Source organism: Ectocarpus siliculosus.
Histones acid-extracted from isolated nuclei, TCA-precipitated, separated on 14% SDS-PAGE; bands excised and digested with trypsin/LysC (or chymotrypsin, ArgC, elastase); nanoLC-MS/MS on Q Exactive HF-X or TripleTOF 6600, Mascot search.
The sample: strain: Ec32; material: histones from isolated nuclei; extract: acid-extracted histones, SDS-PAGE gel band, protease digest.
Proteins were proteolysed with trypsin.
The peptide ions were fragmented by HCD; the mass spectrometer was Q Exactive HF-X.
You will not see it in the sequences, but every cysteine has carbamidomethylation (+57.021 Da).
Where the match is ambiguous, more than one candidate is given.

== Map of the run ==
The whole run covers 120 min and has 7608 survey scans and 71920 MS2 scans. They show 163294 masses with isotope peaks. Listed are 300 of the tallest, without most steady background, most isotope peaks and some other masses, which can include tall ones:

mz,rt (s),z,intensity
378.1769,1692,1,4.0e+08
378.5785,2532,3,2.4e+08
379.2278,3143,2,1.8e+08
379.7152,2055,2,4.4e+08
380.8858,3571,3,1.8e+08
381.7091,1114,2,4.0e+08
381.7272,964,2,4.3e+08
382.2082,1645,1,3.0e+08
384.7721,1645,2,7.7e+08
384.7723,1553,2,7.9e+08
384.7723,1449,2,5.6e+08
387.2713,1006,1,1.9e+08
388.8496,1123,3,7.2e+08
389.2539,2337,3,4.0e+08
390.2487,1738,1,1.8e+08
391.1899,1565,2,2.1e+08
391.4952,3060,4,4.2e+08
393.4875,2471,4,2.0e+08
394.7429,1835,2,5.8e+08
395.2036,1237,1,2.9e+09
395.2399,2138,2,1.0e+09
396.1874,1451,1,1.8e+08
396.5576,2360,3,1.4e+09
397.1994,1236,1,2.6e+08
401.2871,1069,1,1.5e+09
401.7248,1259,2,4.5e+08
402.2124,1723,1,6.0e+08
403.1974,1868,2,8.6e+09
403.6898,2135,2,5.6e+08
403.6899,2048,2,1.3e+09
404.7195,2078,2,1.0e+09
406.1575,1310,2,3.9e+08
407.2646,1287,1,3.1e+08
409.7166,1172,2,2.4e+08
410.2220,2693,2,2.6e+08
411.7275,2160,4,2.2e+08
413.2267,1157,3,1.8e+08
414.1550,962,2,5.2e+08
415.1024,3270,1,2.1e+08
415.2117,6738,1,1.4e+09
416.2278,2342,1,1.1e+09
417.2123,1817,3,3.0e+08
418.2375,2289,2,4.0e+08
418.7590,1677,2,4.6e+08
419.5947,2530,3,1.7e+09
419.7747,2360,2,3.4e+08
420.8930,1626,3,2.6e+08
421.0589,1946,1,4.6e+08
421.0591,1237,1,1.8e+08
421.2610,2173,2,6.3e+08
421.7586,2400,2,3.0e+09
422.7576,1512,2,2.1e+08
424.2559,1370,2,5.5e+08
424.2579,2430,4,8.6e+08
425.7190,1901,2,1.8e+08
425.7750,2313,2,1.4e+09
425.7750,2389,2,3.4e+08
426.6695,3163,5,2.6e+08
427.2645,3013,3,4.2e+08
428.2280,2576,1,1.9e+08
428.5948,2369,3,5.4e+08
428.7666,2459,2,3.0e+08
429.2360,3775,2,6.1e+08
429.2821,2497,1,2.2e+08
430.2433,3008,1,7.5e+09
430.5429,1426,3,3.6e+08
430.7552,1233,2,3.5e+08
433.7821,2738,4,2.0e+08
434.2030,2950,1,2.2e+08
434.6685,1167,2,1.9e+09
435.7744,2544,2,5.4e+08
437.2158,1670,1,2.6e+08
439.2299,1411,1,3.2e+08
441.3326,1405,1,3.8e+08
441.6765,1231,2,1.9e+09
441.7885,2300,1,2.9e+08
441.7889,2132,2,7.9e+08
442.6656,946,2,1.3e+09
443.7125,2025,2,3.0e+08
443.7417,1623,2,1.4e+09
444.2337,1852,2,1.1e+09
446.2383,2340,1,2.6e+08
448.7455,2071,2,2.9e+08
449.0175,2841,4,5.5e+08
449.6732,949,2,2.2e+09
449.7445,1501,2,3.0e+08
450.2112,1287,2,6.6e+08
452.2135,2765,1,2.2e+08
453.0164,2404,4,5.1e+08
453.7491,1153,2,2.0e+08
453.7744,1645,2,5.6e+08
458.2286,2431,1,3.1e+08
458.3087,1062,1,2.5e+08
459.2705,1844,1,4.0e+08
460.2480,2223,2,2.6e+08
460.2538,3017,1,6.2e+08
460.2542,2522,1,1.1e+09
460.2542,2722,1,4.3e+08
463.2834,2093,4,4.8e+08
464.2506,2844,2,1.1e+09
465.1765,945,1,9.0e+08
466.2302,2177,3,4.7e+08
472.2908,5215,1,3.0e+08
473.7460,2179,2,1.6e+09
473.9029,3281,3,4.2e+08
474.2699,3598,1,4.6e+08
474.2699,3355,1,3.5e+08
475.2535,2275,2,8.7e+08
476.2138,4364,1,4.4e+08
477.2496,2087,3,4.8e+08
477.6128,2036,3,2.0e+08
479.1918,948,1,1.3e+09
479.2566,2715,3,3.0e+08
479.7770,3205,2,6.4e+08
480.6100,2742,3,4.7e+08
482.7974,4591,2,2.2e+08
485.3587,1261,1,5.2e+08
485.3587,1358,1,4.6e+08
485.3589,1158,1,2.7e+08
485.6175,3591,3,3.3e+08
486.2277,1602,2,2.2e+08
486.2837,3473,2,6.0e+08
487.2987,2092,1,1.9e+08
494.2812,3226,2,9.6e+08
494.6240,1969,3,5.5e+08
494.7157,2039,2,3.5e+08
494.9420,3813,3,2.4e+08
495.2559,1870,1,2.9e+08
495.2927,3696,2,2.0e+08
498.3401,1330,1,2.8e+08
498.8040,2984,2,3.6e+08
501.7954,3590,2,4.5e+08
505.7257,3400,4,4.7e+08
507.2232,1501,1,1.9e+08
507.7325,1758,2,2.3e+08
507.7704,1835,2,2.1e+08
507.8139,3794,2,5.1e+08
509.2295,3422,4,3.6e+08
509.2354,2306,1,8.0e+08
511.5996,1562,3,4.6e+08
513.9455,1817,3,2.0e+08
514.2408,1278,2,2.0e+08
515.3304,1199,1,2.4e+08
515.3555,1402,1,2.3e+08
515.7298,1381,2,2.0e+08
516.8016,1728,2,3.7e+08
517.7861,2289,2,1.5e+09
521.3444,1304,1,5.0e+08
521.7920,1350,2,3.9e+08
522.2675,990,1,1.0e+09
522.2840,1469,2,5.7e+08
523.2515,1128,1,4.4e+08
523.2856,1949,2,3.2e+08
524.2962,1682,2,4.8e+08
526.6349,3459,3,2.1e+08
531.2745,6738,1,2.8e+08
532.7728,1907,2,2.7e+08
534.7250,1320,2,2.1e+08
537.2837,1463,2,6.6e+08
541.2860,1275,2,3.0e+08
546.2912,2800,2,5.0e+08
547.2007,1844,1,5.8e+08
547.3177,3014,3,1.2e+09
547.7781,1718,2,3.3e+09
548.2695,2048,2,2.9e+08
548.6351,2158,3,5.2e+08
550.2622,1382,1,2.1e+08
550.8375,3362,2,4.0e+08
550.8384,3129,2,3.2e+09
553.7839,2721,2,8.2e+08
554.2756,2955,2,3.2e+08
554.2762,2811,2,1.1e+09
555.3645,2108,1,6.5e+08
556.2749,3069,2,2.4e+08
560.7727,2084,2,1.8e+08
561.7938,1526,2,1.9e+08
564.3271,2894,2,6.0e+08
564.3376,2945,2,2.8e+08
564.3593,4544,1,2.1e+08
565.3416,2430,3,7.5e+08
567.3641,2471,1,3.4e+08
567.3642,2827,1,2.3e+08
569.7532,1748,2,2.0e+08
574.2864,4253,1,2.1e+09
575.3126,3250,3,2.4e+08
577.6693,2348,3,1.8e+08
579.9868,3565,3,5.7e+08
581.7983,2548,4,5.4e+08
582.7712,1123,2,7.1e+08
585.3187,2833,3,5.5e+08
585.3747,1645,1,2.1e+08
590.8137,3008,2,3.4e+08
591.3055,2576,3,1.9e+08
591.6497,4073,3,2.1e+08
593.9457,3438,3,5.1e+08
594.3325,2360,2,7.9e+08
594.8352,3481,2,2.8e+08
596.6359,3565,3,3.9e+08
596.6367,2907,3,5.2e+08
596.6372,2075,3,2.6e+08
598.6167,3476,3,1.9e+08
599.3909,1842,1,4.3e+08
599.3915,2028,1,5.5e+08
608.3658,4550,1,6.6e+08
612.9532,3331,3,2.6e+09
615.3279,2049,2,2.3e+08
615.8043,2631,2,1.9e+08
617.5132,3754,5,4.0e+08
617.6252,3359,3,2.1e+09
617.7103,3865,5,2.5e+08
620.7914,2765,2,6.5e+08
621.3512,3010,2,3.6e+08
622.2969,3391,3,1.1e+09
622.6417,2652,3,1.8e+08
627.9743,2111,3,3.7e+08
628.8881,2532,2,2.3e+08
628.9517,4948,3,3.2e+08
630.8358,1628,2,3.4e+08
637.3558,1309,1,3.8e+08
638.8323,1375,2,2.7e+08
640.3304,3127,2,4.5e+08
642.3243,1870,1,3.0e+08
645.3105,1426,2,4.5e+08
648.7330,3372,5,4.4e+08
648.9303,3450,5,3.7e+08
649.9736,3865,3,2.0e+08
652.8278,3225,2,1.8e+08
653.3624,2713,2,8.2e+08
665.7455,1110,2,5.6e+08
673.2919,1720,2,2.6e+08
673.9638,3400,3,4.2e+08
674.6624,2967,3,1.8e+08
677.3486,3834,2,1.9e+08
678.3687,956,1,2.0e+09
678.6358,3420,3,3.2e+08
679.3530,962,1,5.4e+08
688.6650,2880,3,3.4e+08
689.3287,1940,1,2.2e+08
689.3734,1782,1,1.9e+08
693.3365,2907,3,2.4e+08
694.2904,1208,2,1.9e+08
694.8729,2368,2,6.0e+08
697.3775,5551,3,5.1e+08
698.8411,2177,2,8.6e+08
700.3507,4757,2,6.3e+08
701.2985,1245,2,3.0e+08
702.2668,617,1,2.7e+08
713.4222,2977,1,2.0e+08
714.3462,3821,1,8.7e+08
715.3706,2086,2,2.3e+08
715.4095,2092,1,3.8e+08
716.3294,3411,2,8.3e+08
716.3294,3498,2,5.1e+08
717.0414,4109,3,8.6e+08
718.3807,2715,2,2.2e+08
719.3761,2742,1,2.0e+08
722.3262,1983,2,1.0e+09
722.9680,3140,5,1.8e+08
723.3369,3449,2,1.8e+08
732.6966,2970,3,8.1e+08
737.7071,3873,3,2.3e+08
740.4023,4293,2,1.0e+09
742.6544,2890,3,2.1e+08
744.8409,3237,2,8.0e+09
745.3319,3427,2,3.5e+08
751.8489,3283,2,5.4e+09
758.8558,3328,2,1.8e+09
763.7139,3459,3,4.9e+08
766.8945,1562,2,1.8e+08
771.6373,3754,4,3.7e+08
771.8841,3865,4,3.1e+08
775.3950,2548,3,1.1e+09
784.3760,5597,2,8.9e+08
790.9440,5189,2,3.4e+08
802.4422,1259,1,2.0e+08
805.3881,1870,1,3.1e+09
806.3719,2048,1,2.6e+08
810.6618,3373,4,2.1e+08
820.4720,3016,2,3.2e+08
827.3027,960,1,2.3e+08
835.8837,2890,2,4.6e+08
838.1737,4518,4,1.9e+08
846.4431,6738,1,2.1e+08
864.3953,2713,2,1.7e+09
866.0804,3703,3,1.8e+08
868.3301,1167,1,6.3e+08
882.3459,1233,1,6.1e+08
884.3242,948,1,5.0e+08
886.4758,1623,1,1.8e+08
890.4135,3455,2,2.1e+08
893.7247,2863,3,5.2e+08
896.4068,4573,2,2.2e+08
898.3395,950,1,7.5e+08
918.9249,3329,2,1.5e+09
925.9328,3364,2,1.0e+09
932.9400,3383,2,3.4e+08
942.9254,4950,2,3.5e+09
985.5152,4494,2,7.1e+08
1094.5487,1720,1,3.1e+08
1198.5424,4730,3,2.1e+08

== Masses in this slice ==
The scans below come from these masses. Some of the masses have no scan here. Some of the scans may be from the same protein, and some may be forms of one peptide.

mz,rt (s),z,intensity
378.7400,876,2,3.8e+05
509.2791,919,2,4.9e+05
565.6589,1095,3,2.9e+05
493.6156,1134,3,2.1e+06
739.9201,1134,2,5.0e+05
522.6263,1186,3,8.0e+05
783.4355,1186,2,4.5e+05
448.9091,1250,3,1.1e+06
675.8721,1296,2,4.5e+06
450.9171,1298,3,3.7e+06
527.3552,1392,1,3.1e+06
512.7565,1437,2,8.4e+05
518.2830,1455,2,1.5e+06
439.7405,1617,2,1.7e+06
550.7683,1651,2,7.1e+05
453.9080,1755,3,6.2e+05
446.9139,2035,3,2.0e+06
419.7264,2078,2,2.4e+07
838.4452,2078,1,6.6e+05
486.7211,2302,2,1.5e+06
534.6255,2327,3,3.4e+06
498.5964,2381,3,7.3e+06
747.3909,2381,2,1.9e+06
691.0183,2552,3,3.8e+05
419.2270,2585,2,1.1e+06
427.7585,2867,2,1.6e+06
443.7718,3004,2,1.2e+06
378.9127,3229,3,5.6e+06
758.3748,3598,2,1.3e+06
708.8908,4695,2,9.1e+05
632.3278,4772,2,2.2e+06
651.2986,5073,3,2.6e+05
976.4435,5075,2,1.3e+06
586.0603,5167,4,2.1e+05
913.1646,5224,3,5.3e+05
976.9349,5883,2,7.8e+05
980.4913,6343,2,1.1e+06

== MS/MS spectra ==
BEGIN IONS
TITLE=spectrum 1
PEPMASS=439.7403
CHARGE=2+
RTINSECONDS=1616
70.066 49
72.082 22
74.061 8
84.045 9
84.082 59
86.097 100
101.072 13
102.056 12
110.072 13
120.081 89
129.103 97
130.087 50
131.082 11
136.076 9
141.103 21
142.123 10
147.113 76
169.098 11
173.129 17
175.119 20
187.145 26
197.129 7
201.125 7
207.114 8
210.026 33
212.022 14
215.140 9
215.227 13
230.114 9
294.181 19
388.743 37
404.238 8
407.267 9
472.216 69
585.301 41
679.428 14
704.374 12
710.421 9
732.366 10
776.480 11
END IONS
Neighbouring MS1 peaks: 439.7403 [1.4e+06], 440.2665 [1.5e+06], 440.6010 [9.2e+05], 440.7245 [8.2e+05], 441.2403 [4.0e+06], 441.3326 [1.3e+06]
Interpretation: READLFK
Estimated probability: 85%
Also possible: another sequence or form, probability 15%
Assignments: imm. E-H2O at 84.045, imm. K-NH3 at 84.082, imm. L/I at 86.097, imm. E at 102.056, imm. F at 120.081, y(1)-H2O at 129.103, y(1)-NH3 at 130.087, y(1) at 147.113, y(2) at 294.181, y(3) at 407.267, b(4) at 472.216, b(5) at 585.301, a(6) at 704.374, b(6) at 732.366

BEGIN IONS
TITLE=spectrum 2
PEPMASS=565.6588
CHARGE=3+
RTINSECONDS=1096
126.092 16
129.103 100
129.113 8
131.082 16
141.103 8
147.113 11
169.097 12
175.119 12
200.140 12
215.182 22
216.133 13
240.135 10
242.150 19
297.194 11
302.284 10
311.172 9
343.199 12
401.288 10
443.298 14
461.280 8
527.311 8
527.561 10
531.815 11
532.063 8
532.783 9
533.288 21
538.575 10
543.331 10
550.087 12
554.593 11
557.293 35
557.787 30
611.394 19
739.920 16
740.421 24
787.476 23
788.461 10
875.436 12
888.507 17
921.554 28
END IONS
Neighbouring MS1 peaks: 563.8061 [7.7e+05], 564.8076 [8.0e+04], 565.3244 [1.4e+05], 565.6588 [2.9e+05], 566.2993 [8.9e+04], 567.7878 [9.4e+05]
Interpretation: SKADTAAKPAAAPAPAKK picked at isotope +1
Estimated probability: 90%
Assignments: y(1)-H2O at 129.103, y(1) at 147.113, b(2) at 216.133, y(4) at 443.298, y(10)^2 at 461.280, b(12)-H2O^2 at 533.288, y(6) at 611.394, y(16)^2 at 739.920, y(16)^2 13C at 740.421, y(10) at 921.554

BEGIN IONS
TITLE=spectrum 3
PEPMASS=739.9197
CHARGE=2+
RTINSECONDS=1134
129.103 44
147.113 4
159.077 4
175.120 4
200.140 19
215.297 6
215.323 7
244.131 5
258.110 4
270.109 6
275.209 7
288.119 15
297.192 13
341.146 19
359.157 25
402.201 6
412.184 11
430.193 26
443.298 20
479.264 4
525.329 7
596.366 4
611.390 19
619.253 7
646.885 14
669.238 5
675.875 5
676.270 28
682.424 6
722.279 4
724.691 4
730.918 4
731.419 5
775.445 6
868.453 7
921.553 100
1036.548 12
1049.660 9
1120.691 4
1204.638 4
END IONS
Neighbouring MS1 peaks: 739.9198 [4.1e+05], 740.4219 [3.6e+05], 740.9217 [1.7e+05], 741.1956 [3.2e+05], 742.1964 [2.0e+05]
Interpretation: ADTAAKPAAAPAPAKK
Estimated probability: 99%
Assignments: y(1)-H2O at 129.103, y(1) at 147.113, a(2) at 159.077, internal-AK at 200.140, internal-TAA at 244.131, b(3)-H2O at 270.109, y(2) at 275.209, b(3) at 288.119, internal-AKP at 297.192, b(4)-H2O at 341.146, b(4) at 359.157, a(5) at 402.201, b(5)-H2O at 412.184, b(5) at 430.193, y(4) at 443.298, internal-PAAAPA at 479.264, y(11)^2 at 525.329, y(13)^2 at 596.366, y(6) at 611.390, y(14)^2 at 646.885, y(7) at 682.424, precursor-H2O^2 at 730.918, precursor-NH3^2 at 731.419, b(10) at 868.453, y(10) at 921.553, b(12) at 1036.548, y(11) at 1049.660, y(12) at 1120.691, b(14) at 1204.638

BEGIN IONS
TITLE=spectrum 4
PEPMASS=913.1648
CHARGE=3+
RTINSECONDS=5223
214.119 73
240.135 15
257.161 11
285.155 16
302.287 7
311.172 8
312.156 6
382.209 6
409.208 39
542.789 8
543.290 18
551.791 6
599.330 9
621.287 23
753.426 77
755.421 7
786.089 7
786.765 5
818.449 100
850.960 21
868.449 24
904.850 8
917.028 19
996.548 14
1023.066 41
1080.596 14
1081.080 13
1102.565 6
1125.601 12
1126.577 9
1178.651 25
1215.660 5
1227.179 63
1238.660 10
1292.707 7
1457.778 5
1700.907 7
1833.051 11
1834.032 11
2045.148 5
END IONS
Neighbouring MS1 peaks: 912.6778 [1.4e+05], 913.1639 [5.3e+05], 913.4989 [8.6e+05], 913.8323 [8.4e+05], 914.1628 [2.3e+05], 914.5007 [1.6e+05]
Interpretation: AAAAPPVDPDPLGLTLLEKDPLPEAAR
Estimated probability: 90%
Assignments: b(3) at 214.119, internal-AAP at 240.135, a(4) at 257.161, b(4) at 285.155, internal-AAAP at 311.172, internal-PVD at 312.156, b(5) at 382.209, internal-PPVD at 409.208, y(5) at 543.290, internal-PPVDPD at 621.287, y(7) at 753.426, y(8) at 868.449, y(17)^2 at 917.028, y(9) at 996.548, y(19)^2 at 1023.066, y(20)^2 at 1080.596, y(10) at 1125.601, y(22)^2 at 1178.651, y(23)^2 at 1227.179, y(11) at 1238.660, y(17) at 1833.051, y(19) at 2045.148

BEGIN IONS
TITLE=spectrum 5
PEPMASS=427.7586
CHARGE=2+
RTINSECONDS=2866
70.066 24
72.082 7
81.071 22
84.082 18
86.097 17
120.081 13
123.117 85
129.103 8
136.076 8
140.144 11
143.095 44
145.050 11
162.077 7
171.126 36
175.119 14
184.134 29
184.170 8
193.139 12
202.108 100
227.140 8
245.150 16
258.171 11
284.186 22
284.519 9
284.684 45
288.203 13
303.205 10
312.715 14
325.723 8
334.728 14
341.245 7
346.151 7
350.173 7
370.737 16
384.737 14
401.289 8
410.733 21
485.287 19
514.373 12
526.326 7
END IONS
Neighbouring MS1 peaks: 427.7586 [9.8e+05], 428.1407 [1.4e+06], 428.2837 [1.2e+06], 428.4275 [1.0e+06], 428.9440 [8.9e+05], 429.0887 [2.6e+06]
Interpretation: NPELLLR
Estimated probability: 80%
Also possible: another sequence or form, probability 20%
Assignments: imm. P at 70.066, imm. L/I at 86.097, y(1) at 175.119, y(2) at 288.203, y(6)^2 at 370.737, y(3) at 401.289, y(4) at 514.373

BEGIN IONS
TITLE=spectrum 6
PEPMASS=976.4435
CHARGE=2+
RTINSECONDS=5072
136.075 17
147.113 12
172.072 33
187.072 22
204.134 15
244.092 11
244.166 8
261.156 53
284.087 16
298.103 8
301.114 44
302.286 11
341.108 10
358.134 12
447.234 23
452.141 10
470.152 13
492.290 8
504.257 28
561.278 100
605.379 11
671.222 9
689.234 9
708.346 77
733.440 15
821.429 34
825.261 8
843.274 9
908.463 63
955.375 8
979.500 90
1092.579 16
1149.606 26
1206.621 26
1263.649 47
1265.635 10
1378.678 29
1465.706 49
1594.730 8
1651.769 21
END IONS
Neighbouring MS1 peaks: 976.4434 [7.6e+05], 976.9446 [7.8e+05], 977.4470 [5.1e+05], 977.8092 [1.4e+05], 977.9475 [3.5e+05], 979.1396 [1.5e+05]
Interpretation: NGEGESDGGGIASLFGGWGGK
Estimated probability: 99%
Assignments: y(1) at 147.113, b(2) at 172.072, internal-GE at 187.072, y(2) at 204.134, internal-GEG at 244.092, y(3) at 261.156, b(3)-NH3 at 284.087, b(3) at 301.114, b(4)-NH3 at 341.108, b(4) at 358.134, y(4) at 447.234, b(5)-NH3 at 470.152, y(5) at 504.257, y(6) at 561.278, b(7)-H2O at 671.222, b(7) at 689.234, y(7) at 708.346, y(8) at 821.429, b(10)-NH3 at 843.274, y(9) at 908.463, b(11)-H2O at 955.375, y(10) at 979.500, y(11) at 1092.579, y(12) at 1149.606, y(13) at 1206.621, y(14) at 1263.649, y(15) at 1378.678, y(16) at 1465.706, y(18) at 1651.769

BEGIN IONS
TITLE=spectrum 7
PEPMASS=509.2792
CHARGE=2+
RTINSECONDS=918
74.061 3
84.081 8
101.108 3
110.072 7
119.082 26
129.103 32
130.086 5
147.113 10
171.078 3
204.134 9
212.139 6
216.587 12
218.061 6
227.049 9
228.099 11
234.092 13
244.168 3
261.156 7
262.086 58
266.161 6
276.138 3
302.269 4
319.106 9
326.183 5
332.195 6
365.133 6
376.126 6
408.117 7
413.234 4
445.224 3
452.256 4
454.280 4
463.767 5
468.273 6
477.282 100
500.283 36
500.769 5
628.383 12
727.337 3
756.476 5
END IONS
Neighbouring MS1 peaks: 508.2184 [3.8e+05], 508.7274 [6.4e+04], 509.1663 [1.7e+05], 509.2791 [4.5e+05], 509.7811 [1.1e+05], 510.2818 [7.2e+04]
Interpretation: GGM[+15.9949]KKPAAGGK
Estimated probability: 99%
Assignments: imm. K-NH3 at 84.081, imm. K at 101.108, y(1)-H2O at 129.103, y(1)-NH3 at 130.086, y(1) at 147.113, y(2) at 204.134, a(3) at 234.092, y(3) at 261.156, b(3) at 262.086, b(4)-CH4SO at 326.183, y(4) at 332.195, y(9)^2 at 452.256, b(5)-CH4SO at 454.280, precursor-CH4SO^2 at 477.282, y(6) at 500.283, precursor-NH3^2 at 500.769, y(7) at 628.383, y(8) at 756.476

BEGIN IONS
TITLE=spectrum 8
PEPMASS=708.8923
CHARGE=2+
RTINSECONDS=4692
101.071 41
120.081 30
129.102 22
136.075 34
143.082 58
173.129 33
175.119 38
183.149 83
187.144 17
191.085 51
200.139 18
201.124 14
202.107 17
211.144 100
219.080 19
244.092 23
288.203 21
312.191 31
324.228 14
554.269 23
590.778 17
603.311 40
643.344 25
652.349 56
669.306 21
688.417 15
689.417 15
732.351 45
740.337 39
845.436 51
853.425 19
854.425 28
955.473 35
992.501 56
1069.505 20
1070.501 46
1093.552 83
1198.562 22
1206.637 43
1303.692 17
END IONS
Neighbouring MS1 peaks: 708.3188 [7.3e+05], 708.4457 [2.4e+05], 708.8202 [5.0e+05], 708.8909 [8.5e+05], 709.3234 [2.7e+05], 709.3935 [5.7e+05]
Interpretation: IPLTFLEGEELR
Estimated probability: 99%
Assignments: imm. F at 120.081, y(1) at 175.119, a(2) at 183.149, b(2) at 211.144, y(2) at 288.203, internal-PLT at 312.191, b(3) at 324.228, y(5) at 603.311, y(11)-H2O^2 at 643.344, y(11)^2 at 652.349, y(6) at 732.351, y(7) at 845.436, y(8) at 992.501, y(9) at 1093.552, y(10) at 1206.637, y(11) at 1303.692
Looks chimeric with: SMQDTLADMFTR/2 at m/z 708.32, with b(2) at 219.080, y(5) at 669.306, y(6) at 740.337, y(7) at 853.425, y(9) at 1069.505

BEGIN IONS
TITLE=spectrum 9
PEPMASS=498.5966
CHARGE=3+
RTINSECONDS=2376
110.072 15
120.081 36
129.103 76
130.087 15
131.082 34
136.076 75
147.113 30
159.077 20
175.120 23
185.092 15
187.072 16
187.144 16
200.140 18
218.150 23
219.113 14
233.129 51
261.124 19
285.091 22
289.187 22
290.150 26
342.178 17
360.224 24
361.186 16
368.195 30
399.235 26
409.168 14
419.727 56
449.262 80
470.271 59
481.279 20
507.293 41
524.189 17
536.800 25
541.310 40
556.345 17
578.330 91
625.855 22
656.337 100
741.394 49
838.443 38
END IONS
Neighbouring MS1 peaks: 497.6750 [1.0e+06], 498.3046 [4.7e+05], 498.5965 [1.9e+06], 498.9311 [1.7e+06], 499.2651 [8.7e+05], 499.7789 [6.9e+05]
Interpretation: KAGAAAADPYAFAAAK
Estimated probability: 99%
Assignments: imm. F at 120.081, y(1)-H2O at 129.103, y(1)-NH3 at 130.087, imm. Y at 136.076, y(1) at 147.113, internal-AD-CO at 159.077, internal-AD at 187.072, b(2) at 200.140, y(2) at 218.150, internal-AF at 219.113, internal-PY-CO at 233.129, internal-PY at 261.124, y(3) at 289.187, internal-AFA at 290.150, y(4) at 360.224, internal-AFAA at 361.186, b(9)-H2O^2 at 368.195, b(5) at 399.235, y(8)^2 at 419.727, b(6) at 470.271, y(5) at 507.293, b(7) at 541.310, y(6) at 578.330, b(8) at 656.337, y(7) at 741.394, y(8) at 838.443

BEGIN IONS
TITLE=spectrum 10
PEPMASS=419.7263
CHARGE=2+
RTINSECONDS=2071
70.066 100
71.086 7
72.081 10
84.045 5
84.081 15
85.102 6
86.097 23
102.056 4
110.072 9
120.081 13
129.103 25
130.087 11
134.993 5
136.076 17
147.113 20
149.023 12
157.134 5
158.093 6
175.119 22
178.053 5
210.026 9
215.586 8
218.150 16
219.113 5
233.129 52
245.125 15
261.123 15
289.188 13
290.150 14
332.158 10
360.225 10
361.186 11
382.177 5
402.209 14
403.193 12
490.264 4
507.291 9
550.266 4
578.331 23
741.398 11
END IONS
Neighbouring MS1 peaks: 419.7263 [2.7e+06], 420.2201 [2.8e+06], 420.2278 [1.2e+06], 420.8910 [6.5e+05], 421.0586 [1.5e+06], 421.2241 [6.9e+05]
Compared with scan 9, this peptide measures about 655.33 Da lighter. Recurring here: that scan's y(1), y(2), y(3), y(4), y(5), y(6) and y(7).
Interpretation: PYAFAAAK
Estimated probability: 99%
Assignments: imm. P at 70.066, imm. K-NH3 at 84.081, imm. F at 120.081, y(1)-H2O at 129.103, y(1)-NH3 at 130.087, imm. Y at 136.076, y(1) at 147.113, y(2) at 218.150, internal-AF at 219.113, a(2) at 233.129, b(2) at 261.123, y(3) at 289.188, internal-AFA at 290.150, b(3) at 332.158, y(4) at 360.225, internal-AFAA at 361.186, internal-YAF at 382.177, y(5)-NH3 at 490.264, y(5) at 507.291, b(5) at 550.266, y(6) at 578.331, y(7) at 741.398

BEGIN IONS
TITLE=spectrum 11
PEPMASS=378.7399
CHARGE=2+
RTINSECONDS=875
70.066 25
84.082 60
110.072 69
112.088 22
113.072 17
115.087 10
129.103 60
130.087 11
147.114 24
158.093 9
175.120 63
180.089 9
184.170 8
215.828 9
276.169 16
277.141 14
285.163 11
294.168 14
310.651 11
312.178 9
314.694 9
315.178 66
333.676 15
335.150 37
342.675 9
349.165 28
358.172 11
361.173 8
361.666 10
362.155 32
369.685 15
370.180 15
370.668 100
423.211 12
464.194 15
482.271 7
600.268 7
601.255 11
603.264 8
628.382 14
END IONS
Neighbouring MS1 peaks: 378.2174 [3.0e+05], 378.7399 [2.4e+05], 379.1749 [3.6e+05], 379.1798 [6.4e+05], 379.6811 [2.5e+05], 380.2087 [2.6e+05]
Interpretation: KPAAGGKK
Estimated probability: 90%
Assignments: imm. P at 70.066, imm. K-NH3 at 84.082, y(1)-H2O at 129.103, y(1)-NH3 at 130.087, y(1) at 147.114, y(7)^2 at 314.694, b(6) at 482.271, y(7) at 628.382

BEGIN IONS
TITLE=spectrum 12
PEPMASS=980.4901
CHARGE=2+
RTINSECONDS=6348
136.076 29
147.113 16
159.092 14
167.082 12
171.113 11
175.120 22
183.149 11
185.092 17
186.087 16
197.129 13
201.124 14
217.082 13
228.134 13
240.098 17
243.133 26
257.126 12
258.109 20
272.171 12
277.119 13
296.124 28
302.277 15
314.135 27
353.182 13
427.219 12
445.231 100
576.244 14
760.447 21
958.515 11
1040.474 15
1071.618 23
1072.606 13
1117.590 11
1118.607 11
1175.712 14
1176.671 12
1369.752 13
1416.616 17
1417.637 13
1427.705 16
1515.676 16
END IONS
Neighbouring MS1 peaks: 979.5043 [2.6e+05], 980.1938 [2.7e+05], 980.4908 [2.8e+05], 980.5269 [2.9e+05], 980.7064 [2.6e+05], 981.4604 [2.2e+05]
Interpretation: GGAFSLGAESLEEFFGLTK
Estimated probability: 60%
Also possible: another sequence or form, probability 40%
Assignments: y(1) at 147.113, b(3) at 186.087, y(13) at 1427.705

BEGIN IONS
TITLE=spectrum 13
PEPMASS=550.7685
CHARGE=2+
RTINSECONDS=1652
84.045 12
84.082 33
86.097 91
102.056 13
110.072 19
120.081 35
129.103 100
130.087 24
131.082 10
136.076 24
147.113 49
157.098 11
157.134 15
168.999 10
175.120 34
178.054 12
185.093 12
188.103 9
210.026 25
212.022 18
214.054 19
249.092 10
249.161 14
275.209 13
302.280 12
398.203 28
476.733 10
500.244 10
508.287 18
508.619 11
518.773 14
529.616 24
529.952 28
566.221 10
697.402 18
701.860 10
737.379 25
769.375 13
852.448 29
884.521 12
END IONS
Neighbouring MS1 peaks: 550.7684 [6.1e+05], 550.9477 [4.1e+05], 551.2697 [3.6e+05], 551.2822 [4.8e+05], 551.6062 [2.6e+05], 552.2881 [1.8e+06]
Interpretation: TM[+15.9949]DDSFLKK
Estimated probability: 99%
Assignments: imm. K-NH3 at 84.082, imm. L/I at 86.097, imm. F at 120.081, y(1)-H2O at 129.103, y(1)-NH3 at 130.087, y(1) at 147.113, b(2)-CH4SO at 185.093, b(2) at 249.092, y(2) at 275.209, y(8)^2 at 500.244, precursor-CH4SO^2 at 518.773, y(7) at 852.448

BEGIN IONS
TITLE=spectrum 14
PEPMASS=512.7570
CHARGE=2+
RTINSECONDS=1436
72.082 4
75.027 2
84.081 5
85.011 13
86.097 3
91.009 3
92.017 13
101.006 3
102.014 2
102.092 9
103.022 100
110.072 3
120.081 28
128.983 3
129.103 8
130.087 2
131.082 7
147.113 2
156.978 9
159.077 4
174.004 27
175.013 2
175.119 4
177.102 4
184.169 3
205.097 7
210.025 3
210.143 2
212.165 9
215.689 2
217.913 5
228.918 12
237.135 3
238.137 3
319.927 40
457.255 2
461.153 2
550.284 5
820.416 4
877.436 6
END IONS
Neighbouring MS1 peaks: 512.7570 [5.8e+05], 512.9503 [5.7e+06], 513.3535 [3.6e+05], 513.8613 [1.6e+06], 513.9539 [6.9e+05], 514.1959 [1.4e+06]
Interpretation: FGGGGVSGTSAK
Estimated probability: 85%
Also possible: another sequence or form, probability 15%
Assignments: imm. V at 72.082, imm. K-NH3 at 84.081, imm. F at 120.081, y(1)-H2O at 129.103, y(1)-NH3 at 130.087, y(1) at 147.113, a(2) at 177.102, b(2) at 205.097, y(6) at 550.284, y(10) at 820.416, y(11) at 877.436

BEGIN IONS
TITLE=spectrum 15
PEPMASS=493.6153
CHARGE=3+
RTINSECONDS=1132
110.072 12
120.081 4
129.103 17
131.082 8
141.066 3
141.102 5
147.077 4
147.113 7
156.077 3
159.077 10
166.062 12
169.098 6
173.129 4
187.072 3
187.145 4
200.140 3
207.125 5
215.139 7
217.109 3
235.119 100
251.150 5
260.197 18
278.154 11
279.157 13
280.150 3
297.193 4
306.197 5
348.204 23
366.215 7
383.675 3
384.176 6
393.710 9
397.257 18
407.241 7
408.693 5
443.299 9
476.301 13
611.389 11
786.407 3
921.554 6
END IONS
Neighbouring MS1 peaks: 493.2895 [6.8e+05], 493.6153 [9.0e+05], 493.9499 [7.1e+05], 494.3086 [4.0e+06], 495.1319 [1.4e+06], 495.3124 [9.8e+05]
The same neutral mass as scan 3, at another charge and at about the same time. Recurring here: scan 3's y(1), y(4), y(6) and y(10).
Interpretation: ADTAAKPAAAPAPAKK
Estimated probability: 90%
Assignments: y(1)-H2O at 129.103, y(1) at 147.113, a(2) at 159.077, b(2) at 187.072, y(6)^2 at 306.197, y(4) at 443.299, y(6) at 611.389, y(10) at 921.554

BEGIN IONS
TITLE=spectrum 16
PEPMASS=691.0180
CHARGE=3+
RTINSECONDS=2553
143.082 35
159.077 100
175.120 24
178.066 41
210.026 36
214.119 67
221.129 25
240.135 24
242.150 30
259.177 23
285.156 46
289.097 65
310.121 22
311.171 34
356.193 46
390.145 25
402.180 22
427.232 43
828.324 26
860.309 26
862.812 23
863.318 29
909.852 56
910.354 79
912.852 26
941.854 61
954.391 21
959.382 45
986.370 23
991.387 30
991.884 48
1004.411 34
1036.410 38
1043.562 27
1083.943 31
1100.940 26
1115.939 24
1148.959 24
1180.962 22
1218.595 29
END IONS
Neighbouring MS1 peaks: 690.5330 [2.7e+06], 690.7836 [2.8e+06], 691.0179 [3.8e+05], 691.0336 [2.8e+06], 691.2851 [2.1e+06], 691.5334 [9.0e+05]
Interpretation: AAAAAAAAAAAAGDANVSAEEAKK
Estimated probability: 90%
Assignments: b(2) at 143.082, b(3) at 214.119, b(4) at 285.156, b(5) at 356.193, b(6) at 427.232, y(12) at 1218.595

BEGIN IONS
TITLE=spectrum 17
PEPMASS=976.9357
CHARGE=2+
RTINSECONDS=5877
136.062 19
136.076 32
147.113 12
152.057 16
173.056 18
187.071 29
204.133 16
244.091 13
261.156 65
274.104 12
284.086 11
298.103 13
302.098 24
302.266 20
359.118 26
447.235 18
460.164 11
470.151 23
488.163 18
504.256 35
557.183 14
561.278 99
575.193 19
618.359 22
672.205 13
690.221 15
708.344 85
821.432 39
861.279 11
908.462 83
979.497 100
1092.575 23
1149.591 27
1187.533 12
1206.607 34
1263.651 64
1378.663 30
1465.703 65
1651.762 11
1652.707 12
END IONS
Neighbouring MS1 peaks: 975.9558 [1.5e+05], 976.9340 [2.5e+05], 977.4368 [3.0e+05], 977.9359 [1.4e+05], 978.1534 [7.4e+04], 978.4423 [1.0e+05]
Compared with scan 6, the neutral mass is about 0.98 Da heavier. The peaks in common include scan 6's y(9), y(10), y(11), y(12), y(14), y(15), y(16) and y(18). Shifted by that mass: that scan's b(2) to 173.056, b(3) to 302.098, b(4) to 359.118, b(7) to 690.221.
Interpretation: N[+0.9840]GEGESDGGGIASLFGGWGGK
Estimated probability: 99%
Assignments: y(1) at 147.113, b(2) at 173.056, internal-GE at 187.071, y(2) at 204.133, internal-GEG at 244.091, y(3) at 261.156, a(3) at 274.104, b(3)-H2O at 284.086, b(3) at 302.098, b(4) at 359.118, y(4) at 447.235, a(5) at 460.164, b(5)-H2O at 470.151, b(5) at 488.163, y(5) at 504.256, b(6)-H2O at 557.183, y(6) at 561.278, b(6) at 575.193, b(7)-H2O at 672.205, b(7) at 690.221, y(7) at 708.344, y(8) at 821.432, b(10) at 861.279, y(9) at 908.462, y(10) at 979.497, y(11) at 1092.575, y(12) at 1149.591, y(14) at 1263.651, y(15) at 1378.663, y(16) at 1465.703, y(18) at 1651.762

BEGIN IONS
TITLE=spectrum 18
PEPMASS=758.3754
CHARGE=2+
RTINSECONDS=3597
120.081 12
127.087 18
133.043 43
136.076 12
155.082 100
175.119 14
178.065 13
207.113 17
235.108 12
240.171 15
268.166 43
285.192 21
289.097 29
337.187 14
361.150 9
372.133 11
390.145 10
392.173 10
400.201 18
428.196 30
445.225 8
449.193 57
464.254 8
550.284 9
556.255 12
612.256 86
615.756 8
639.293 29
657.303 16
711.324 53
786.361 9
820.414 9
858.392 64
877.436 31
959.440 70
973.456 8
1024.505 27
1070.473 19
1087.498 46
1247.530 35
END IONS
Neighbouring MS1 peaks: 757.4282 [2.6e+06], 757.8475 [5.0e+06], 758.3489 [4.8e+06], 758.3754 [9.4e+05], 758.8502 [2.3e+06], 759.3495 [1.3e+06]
Against scan 14, the neutral mass is about 491.24 Da heavier. Recurring here: scan 14's y(6), y(10) and y(11).
Interpretation: SFSGLFGGGGVSGTSAK
Estimated probability: 90%
Assignments: imm. F at 120.081, a(2) at 207.113, b(2) at 235.108, b(4)-H2O at 361.150, y(6) at 550.284, y(10) at 820.414, y(11) at 877.436, y(12) at 1024.505

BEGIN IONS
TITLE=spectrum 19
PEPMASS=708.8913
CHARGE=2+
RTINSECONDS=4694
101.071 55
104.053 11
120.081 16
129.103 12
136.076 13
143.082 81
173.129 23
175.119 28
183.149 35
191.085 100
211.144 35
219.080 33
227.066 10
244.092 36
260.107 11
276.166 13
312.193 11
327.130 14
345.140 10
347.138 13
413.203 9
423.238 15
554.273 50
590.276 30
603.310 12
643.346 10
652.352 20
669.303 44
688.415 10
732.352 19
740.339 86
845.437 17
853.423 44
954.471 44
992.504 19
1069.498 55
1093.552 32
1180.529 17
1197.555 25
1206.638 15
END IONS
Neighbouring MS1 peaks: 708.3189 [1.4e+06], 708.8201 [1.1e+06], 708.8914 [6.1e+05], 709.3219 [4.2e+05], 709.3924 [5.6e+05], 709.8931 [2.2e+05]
Same precursor as scan 8 and at about the same time. Shared peaks include scan 8's y(1), y(5), y(6), y(7), y(8), y(9), y(10) and y(11)^2.
Interpretation: IPLTFLEGEELR
Estimated probability: 99%
Assignments: imm. F at 120.081, y(1) at 175.119, a(2) at 183.149, b(2) at 211.144, internal-PLT at 312.193, y(5) at 603.310, y(11)-H2O^2 at 643.346, y(11)^2 at 652.352, y(6) at 732.352, y(7) at 845.437, y(8) at 992.504, y(9) at 1093.552, y(10) at 1206.638
Looks chimeric with: SMQDTLADMFTR/2 at m/z 708.32, with b(2) at 219.080, y(2) at 276.166, b(3) at 347.138, y(3) at 423.238, y(4) at 554.273, y(5) at 669.303, y(6) at 740.339, y(7) at 853.423, y(8) at 954.471, y(9) at 1069.498, y(10) at 1197.555

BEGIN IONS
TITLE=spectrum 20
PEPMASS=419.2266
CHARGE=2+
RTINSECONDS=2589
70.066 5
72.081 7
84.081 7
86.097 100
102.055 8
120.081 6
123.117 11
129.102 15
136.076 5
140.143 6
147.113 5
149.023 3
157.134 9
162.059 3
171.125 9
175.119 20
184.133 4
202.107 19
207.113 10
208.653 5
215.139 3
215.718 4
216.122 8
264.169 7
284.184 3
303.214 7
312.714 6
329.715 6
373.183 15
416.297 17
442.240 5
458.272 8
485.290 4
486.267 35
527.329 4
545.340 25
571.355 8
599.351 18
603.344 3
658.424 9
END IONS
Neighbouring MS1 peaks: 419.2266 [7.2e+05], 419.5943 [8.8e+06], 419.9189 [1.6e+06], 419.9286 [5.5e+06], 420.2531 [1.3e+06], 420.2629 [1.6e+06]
Interpretation: SFVESLR
Estimated probability: 25%
Also possible: another sequence or form, probability 75%
Assignments: imm. V at 72.081, imm. L/I at 86.097, imm. E at 102.055, imm. F at 120.081, y(1) at 175.119, a(2) at 207.113, y(4)-H2O at 486.267, y(5) at 603.344
Looks chimeric with: RDTLLLELKR/3 at m/z 419.59, with y(2) at 303.214, b(3) at 373.183, y(3) at 416.297, y(4) at 545.340, b(5) at 599.351, y(5) at 658.424

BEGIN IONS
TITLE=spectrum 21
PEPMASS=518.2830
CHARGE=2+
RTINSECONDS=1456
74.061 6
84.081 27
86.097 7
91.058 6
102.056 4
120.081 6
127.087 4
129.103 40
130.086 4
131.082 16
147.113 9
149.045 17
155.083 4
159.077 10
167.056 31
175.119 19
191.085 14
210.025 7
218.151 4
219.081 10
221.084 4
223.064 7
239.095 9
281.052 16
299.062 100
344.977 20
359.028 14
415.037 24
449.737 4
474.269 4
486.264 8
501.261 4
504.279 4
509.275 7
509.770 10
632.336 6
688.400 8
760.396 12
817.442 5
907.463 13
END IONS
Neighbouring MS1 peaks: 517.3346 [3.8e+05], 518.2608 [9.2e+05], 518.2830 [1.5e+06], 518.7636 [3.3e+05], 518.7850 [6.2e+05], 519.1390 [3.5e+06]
Interpretation: KFQQLTDR
Estimated probability: 99%
Assignments: imm. T at 74.061, imm. K-NH3 at 84.081, imm. L/I at 86.097, imm. F at 120.081, y(1) at 175.119, y(4)-H2O at 486.264, y(4) at 504.279, precursor-H2O^2 at 509.275, precursor-NH3^2 at 509.770, y(5) at 632.336, y(6) at 760.396, y(7) at 907.463

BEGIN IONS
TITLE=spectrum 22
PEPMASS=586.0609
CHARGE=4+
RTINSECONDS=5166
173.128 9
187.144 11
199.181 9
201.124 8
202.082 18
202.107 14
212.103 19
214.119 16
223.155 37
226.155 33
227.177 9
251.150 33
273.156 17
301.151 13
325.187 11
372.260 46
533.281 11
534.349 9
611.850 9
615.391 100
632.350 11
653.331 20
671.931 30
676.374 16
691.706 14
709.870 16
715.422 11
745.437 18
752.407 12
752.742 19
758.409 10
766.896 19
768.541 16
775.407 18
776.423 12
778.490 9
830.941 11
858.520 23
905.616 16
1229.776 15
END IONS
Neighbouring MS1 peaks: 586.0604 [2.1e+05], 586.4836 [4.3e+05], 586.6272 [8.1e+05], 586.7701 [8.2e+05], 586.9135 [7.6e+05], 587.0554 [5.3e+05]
Interpretation: GGAFSLGAESLEEFFGLTKKPR
Estimated probability: 60%
Also possible: another sequence or form, probability 40%
Assignments: b(6) at 533.281, y(10)^2 at 611.850, y(11)^2 at 676.374, y(13)^2 at 776.423

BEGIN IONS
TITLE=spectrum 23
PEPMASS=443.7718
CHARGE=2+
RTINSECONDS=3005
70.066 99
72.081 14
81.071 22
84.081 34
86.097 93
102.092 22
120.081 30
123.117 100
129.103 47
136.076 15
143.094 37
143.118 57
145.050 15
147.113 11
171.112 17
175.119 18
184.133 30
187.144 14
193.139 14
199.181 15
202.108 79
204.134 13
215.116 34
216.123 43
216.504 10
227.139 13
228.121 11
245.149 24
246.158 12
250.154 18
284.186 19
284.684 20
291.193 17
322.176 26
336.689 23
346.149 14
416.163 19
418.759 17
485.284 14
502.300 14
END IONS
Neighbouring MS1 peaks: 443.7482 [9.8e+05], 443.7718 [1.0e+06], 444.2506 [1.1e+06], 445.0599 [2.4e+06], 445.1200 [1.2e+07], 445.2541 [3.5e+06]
Interpretation: GLTLNALGK
Estimated probability: 99%
Assignments: imm. K-NH3 at 84.081, imm. L/I at 86.097, y(1)-H2O at 129.103, a(2) at 143.118, y(1) at 147.113, b(2) at 171.112, y(2) at 204.134, y(5) at 502.300

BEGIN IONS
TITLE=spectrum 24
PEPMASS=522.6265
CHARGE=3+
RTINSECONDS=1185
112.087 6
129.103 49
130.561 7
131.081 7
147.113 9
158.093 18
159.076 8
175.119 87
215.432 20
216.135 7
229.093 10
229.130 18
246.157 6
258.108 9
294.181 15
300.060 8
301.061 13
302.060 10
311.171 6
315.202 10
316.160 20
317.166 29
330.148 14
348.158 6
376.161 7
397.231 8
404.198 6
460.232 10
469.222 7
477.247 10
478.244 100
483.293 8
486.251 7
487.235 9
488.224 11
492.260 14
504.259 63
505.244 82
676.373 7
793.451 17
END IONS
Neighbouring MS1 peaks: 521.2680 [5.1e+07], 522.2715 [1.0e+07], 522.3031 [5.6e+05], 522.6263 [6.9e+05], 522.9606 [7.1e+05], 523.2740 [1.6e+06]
Interpretation: SKADTAAKPAAAPAPAK
Estimated probability: 90%
Assignments: y(1)-H2O at 129.103, y(1) at 147.113, b(2) at 216.135, y(3) at 315.202, y(9)^2 at 397.231, y(5) at 483.293, y(9) at 793.451

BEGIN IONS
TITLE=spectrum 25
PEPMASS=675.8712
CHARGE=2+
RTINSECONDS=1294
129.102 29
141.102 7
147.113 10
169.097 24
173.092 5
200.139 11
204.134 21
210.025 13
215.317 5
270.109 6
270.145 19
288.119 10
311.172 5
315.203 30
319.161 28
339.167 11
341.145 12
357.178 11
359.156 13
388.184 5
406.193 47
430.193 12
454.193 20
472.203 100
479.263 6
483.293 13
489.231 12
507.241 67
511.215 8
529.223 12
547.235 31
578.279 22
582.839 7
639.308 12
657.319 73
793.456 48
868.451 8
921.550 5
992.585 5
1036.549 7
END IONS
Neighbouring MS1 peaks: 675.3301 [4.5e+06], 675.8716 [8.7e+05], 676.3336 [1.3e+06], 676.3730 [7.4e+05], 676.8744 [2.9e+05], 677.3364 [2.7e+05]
Against scan 15, the neutral mass is about 128.10 Da lighter. Shared peaks include that scan's y(1). Moved by the same mass: that scan's y(4) to 315.203 (y(3) here), y(6) to 483.293 (y(5) here), y(10) to 793.456 (y(9) here).
Interpretation: ADTAAKPAAAPAPAK
Estimated probability: 99%
Assignments: y(1)-H2O at 129.102, y(1) at 147.113, y(2)-H2O at 200.139, b(3)-H2O at 270.109, b(3) at 288.119, internal-PAAA at 311.172, y(3) at 315.203, b(4)-H2O at 341.145, b(4) at 359.156, b(5) at 430.193, internal-PAAAPA at 479.263, y(5) at 483.293, y(13)^2 at 582.839, y(9) at 793.456, b(10) at 868.451, y(10) at 921.550, y(11) at 992.585, b(12) at 1036.549

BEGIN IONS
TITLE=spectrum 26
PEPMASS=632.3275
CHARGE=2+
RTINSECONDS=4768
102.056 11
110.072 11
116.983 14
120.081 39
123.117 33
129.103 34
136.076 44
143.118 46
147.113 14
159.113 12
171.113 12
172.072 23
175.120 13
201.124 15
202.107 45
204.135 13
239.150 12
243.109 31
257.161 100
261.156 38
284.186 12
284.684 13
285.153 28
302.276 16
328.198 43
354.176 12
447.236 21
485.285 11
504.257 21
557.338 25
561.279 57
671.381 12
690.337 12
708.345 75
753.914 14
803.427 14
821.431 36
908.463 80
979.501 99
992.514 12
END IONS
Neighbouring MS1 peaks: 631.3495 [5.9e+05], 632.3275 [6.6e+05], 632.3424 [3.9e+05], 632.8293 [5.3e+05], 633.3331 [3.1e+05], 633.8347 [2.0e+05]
Relative to scan 6, this peptide measures about 688.23 Da lighter. The peaks in common include that scan's y(3), y(4), y(5), y(6), y(7), y(8), y(9) and y(10).
Interpretation: GGGIASLFGGWGGK
Estimated probability: 99%
Assignments: imm. F at 120.081, y(1)-H2O at 129.103, internal-GI-CO at 143.118, y(1) at 147.113, internal-GI at 171.113, b(3) at 172.072, internal-SL at 201.124, y(2) at 204.135, a(4) at 257.161, y(3) at 261.156, b(4) at 285.153, y(4) at 447.236, y(5) at 504.257, y(6) at 561.279, y(7) at 708.345, y(8) at 821.431, y(9) at 908.463, y(10) at 979.501

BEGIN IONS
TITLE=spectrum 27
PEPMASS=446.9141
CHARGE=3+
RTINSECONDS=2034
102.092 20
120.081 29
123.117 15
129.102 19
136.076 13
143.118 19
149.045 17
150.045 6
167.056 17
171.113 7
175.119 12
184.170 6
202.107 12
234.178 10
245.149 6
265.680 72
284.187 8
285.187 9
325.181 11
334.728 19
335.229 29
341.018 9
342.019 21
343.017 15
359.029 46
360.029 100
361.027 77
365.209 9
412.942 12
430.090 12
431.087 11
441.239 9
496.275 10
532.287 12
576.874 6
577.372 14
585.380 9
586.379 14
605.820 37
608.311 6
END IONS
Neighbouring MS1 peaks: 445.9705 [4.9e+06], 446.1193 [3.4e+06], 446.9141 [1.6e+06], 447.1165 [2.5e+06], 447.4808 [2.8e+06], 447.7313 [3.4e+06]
Interpretation: KFQQLTDRFR
Estimated probability: 90%
Assignments: imm. F at 120.081, y(1) at 175.119, precursor-NH3^3 at 441.239, b(4) at 532.287, y(9)^2 at 605.820

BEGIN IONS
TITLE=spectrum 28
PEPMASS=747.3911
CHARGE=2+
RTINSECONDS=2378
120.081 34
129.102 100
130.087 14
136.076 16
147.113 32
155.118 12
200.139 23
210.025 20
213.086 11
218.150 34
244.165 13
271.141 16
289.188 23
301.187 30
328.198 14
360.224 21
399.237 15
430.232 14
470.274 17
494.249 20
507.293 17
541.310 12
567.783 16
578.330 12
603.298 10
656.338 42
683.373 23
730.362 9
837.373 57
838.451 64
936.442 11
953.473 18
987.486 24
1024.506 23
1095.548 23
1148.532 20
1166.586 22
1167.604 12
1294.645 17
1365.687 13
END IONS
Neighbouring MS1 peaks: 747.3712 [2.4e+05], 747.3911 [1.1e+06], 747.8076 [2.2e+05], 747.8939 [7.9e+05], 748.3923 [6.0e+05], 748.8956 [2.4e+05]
The same neutral mass as scan 9, in a different charge state and at about the same time. Shared peaks include that scan's b(8), y(1), y(2), y(3), y(4), y(5), y(6) and y(8).
Interpretation: KAGAAAADPYAFAAAK
Estimated probability: 99%
Assignments: imm. F at 120.081, y(1)-H2O at 129.102, y(1)-NH3 at 130.087, imm. Y at 136.076, y(1) at 147.113, b(2) at 200.139, internal-DP at 213.086, y(2) at 218.150, internal-AGAA at 271.141, y(3) at 289.188, b(4) at 328.198, y(4) at 360.224, b(5) at 399.237, b(6) at 470.274, b(11)^2 at 494.249, y(5) at 507.293, b(7) at 541.310, b(12)^2 at 567.783, y(6) at 578.330, b(13)^2 at 603.298, b(8) at 656.338, y(8) at 838.451, y(9)-NH3 at 936.442, y(9) at 953.473, b(11) at 987.486, y(10) at 1024.506, y(11) at 1095.548, y(12) at 1166.586, y(14) at 1294.645, y(15) at 1365.687

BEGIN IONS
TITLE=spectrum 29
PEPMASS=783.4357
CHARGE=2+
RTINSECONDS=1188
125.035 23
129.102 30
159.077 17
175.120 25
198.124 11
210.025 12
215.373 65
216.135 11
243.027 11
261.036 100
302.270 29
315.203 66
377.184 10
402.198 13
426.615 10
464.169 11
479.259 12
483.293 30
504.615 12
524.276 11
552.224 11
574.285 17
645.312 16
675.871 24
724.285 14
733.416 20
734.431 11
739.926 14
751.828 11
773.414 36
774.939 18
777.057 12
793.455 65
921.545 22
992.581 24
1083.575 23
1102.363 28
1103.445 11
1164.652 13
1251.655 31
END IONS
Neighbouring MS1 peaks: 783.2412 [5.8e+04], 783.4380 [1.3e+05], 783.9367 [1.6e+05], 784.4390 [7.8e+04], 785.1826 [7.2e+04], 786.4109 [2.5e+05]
The same neutral mass as scan 24, at another charge and at about the same time. Recurring here: that scan's b(2), y(3), y(5) and y(9).
Interpretation: SKADTAAKPAAAPAPAK
Estimated probability: 99%
Assignments: y(1)-H2O at 129.102, b(2)-H2O at 198.124, b(2) at 216.135, y(3) at 315.203, b(4) at 402.198, internal-PAAAPA at 479.259, y(5) at 483.293, b(6) at 574.285, b(7) at 645.312, y(15)^2 at 675.871, y(16)^2 at 739.926, b(8) at 773.414, y(9) at 793.455, y(10) at 921.545, y(11) at 992.581, b(12) at 1083.575, y(13) at 1164.652, b(14) at 1251.655

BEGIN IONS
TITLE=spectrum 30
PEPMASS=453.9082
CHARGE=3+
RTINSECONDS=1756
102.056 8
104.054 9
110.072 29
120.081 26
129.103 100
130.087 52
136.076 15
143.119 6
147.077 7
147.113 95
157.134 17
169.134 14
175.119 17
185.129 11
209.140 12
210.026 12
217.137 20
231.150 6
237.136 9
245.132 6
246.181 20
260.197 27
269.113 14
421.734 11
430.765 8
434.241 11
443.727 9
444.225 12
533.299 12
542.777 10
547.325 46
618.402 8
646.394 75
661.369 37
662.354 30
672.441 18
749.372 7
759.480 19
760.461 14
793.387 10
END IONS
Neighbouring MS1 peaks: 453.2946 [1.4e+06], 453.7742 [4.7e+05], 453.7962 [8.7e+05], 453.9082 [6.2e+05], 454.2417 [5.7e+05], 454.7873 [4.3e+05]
Interpretation: KFPTHGETLAMK
Estimated probability: 90%
Assignments: imm. E at 102.056, imm. M at 104.054, imm. H at 110.072, imm. F at 120.081, y(1)-H2O at 129.103, y(1)-NH3 at 130.087, y(1) at 147.113, y(8)^2 at 443.727, y(10)^2 at 542.777, y(7) at 749.372

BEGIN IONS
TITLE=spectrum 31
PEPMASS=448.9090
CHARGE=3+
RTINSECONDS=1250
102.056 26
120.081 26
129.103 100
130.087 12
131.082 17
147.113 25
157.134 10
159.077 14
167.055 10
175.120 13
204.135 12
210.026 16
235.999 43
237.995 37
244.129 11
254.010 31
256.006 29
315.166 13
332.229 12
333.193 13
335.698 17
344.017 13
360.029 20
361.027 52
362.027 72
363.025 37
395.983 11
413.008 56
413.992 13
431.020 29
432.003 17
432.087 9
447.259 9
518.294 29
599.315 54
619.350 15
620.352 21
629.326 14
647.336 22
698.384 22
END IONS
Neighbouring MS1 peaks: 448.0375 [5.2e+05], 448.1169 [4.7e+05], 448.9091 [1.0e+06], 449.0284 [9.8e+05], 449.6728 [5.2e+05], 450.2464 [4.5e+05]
Interpretation: ALREEVEADKGK
Estimated probability: 99%
Assignments: imm. E at 102.056, y(1)-H2O at 129.103, y(1)-NH3 at 130.087, y(1) at 147.113, a(2) at 157.134, y(2) at 204.135, y(6)-H2O^2 at 315.166, y(3) at 332.229, y(4) at 447.259, y(5) at 518.294, b(5) at 599.315, y(6)-H2O at 629.326, y(6) at 647.336, b(6) at 698.384

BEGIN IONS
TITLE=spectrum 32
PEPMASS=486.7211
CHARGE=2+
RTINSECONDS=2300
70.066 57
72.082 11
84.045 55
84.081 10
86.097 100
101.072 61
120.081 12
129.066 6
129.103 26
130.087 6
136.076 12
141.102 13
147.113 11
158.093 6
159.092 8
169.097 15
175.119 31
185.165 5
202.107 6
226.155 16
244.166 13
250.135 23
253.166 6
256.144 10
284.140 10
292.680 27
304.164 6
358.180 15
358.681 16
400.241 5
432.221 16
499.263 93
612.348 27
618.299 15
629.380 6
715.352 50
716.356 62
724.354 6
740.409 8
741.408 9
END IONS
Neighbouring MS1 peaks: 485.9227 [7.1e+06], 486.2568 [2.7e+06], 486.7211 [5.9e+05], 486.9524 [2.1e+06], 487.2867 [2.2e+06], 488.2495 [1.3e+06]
Interpretation: TM[+15.9949]DDSFLK
Estimated probability: 90%
Assignments: imm. K-NH3 at 84.081, imm. L/I at 86.097, imm. F at 120.081, y(1)-H2O at 129.103, y(1)-NH3 at 130.087, y(1) at 147.113, y(6) at 724.354
Looks chimeric with: IRNDIQPWQER/3 at m/z 485.59, with y(1) at 175.119, y(2) at 304.164, y(3) at 432.221, b(4) at 499.263, b(5) at 612.348, y(4) at 618.299, y(5) at 715.352, b(6) at 740.409

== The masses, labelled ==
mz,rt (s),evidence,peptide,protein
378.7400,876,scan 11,KPAAGGKK,ZNF598/HEL2 PAH domain-containing protein (D7G5E7)
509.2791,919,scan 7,GGM[+15.9949]KKPAAGGK,ZNF598/HEL2 PAH domain-containing protein (D7G5E7)
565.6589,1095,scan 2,SKADTAAKPAAAPAPAKK picked at isotope +1,ZNF598/HEL2 PAH domain-containing protein (D7G5E7)
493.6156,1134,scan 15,ADTAAKPAAAPAPAKK,ZNF598/HEL2 PAH domain-containing protein (D7G5E7)
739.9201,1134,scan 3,ADTAAKPAAAPAPAKK,ZNF598/HEL2 PAH domain-containing protein (D7G5E7)
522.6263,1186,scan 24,SKADTAAKPAAAPAPAK,ZNF598/HEL2 PAH domain-containing protein (D7G5E7)
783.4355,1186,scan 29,SKADTAAKPAAAPAPAK,ZNF598/HEL2 PAH domain-containing protein (D7G5E7)
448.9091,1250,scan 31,ALREEVEADKGK,ZNF598/HEL2 PAH domain-containing protein (D7G5E7)
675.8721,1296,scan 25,ADTAAKPAAAPAPAK,ZNF598/HEL2 PAH domain-containing protein (D7G5E7)
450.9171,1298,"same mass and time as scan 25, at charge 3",ADTAAKPAAAPAPAK,ZNF598/HEL2 PAH domain-containing protein (D7G5E7)
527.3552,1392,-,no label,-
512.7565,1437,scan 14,FGGGGVSGTSAK,ZNF598/HEL2 PAH domain-containing protein (D7G5E7)
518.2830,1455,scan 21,KFQQLTDR,ZNF598/HEL2 PAH domain-containing protein (D7G5E7)
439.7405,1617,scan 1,READLFK,Acetyltransferase 1-like (D8LSU9)
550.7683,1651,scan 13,TM[+15.9949]DDSFLKK,ZNF598/HEL2 PAH domain-containing protein (D7G5E7)
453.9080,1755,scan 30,KFPTHGETLAMK,Acetyltransferase 1-like (D8LSU9)
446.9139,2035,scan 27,KFQQLTDRFR,ZNF598/HEL2 PAH domain-containing protein (D7G5E7)
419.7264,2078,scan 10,PYAFAAAK,ZNF598/HEL2 PAH domain-containing protein (D7G5E7)
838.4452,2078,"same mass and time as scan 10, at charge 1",PYAFAAAK,ZNF598/HEL2 PAH domain-containing protein (D7G5E7)
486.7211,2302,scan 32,TM[+15.9949]DDSFLK,ZNF598/HEL2 PAH domain-containing protein (D7G5E7)
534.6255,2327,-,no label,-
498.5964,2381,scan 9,KAGAAAADPYAFAAAK,ZNF598/HEL2 PAH domain-containing protein (D7G5E7)
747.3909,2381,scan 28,KAGAAAADPYAFAAAK,ZNF598/HEL2 PAH domain-containing protein (D7G5E7)
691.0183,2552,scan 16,AAAAAAAAAAAAGDANVSAEEAKK,ZNF598/HEL2 PAH domain-containing protein (D7G5E7)
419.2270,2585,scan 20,SFVESLR (only a guess),"Acetyltransferase 1-like (D8LSU9), if the peptide is right"
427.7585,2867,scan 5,NPELLLR (uncertain),"Acetyltransferase 1-like (D8LSU9), if the peptide is right"
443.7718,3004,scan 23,GLTLNALGK,Acetyltransferase 1-like (D8LSU9)
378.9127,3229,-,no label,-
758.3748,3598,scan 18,SFSGLFGGGGVSGTSAK,ZNF598/HEL2 PAH domain-containing protein (D7G5E7)
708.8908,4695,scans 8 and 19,IPLTFLEGEELR,Acetyltransferase 1-like (D8LSU9)
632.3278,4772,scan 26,GGGIASLFGGWGGK,ZNF598/HEL2 PAH domain-containing protein (D7G5E7)
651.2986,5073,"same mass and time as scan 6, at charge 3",NGEGESDGGGIASLFGGWGGK,ZNF598/HEL2 PAH domain-containing protein (D7G5E7)
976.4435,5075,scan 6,NGEGESDGGGIASLFGGWGGK,ZNF598/HEL2 PAH domain-containing protein (D7G5E7)
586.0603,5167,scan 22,GGAFSLGAESLEEFFGLTKKPR (uncertain),"ZNF598/HEL2 PAH domain-containing protein (D7G5E7), if the peptide is right"
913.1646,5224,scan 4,AAAAPPVDPDPLGLTLLEKDPLPEAAR,Acetyltransferase 1-like (D8LSU9)
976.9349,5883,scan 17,N[+0.9840]GEGESDGGGIASLFGGWGGK,ZNF598/HEL2 PAH domain-containing protein (D7G5E7)
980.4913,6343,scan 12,GGAFSLGAESLEEFFGLTK (uncertain),"ZNF598/HEL2 PAH domain-containing protein (D7G5E7), if the peptide is right"

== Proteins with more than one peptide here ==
- Scans 1, 4, 8, 19, 23 and 30: 5 peptides of Acetyltransferase 1-like (Esi_0077_0009, D8LSU9). These scans cover residues 13-19, 43-63, 331-342 and 734-760 of its 981 residues. Scans 5 and 20 may belong here too.
- Scans 2, 3, 6, 7, 9, 10, 11, 13, 14, 15, 16, 17, 18, 21, 24, 25, 26, 27, 28, 29, 31 and 32: 18 peptides of ZNF598/HEL2 PAH domain-containing protein (Esi_0638_0005, D7G5E7). These scans cover residues 178-189, 321-344, 746-762, 786-794, 808-817 and 871-936 of its 1003 residues. Scans 12 and 22 may belong here too.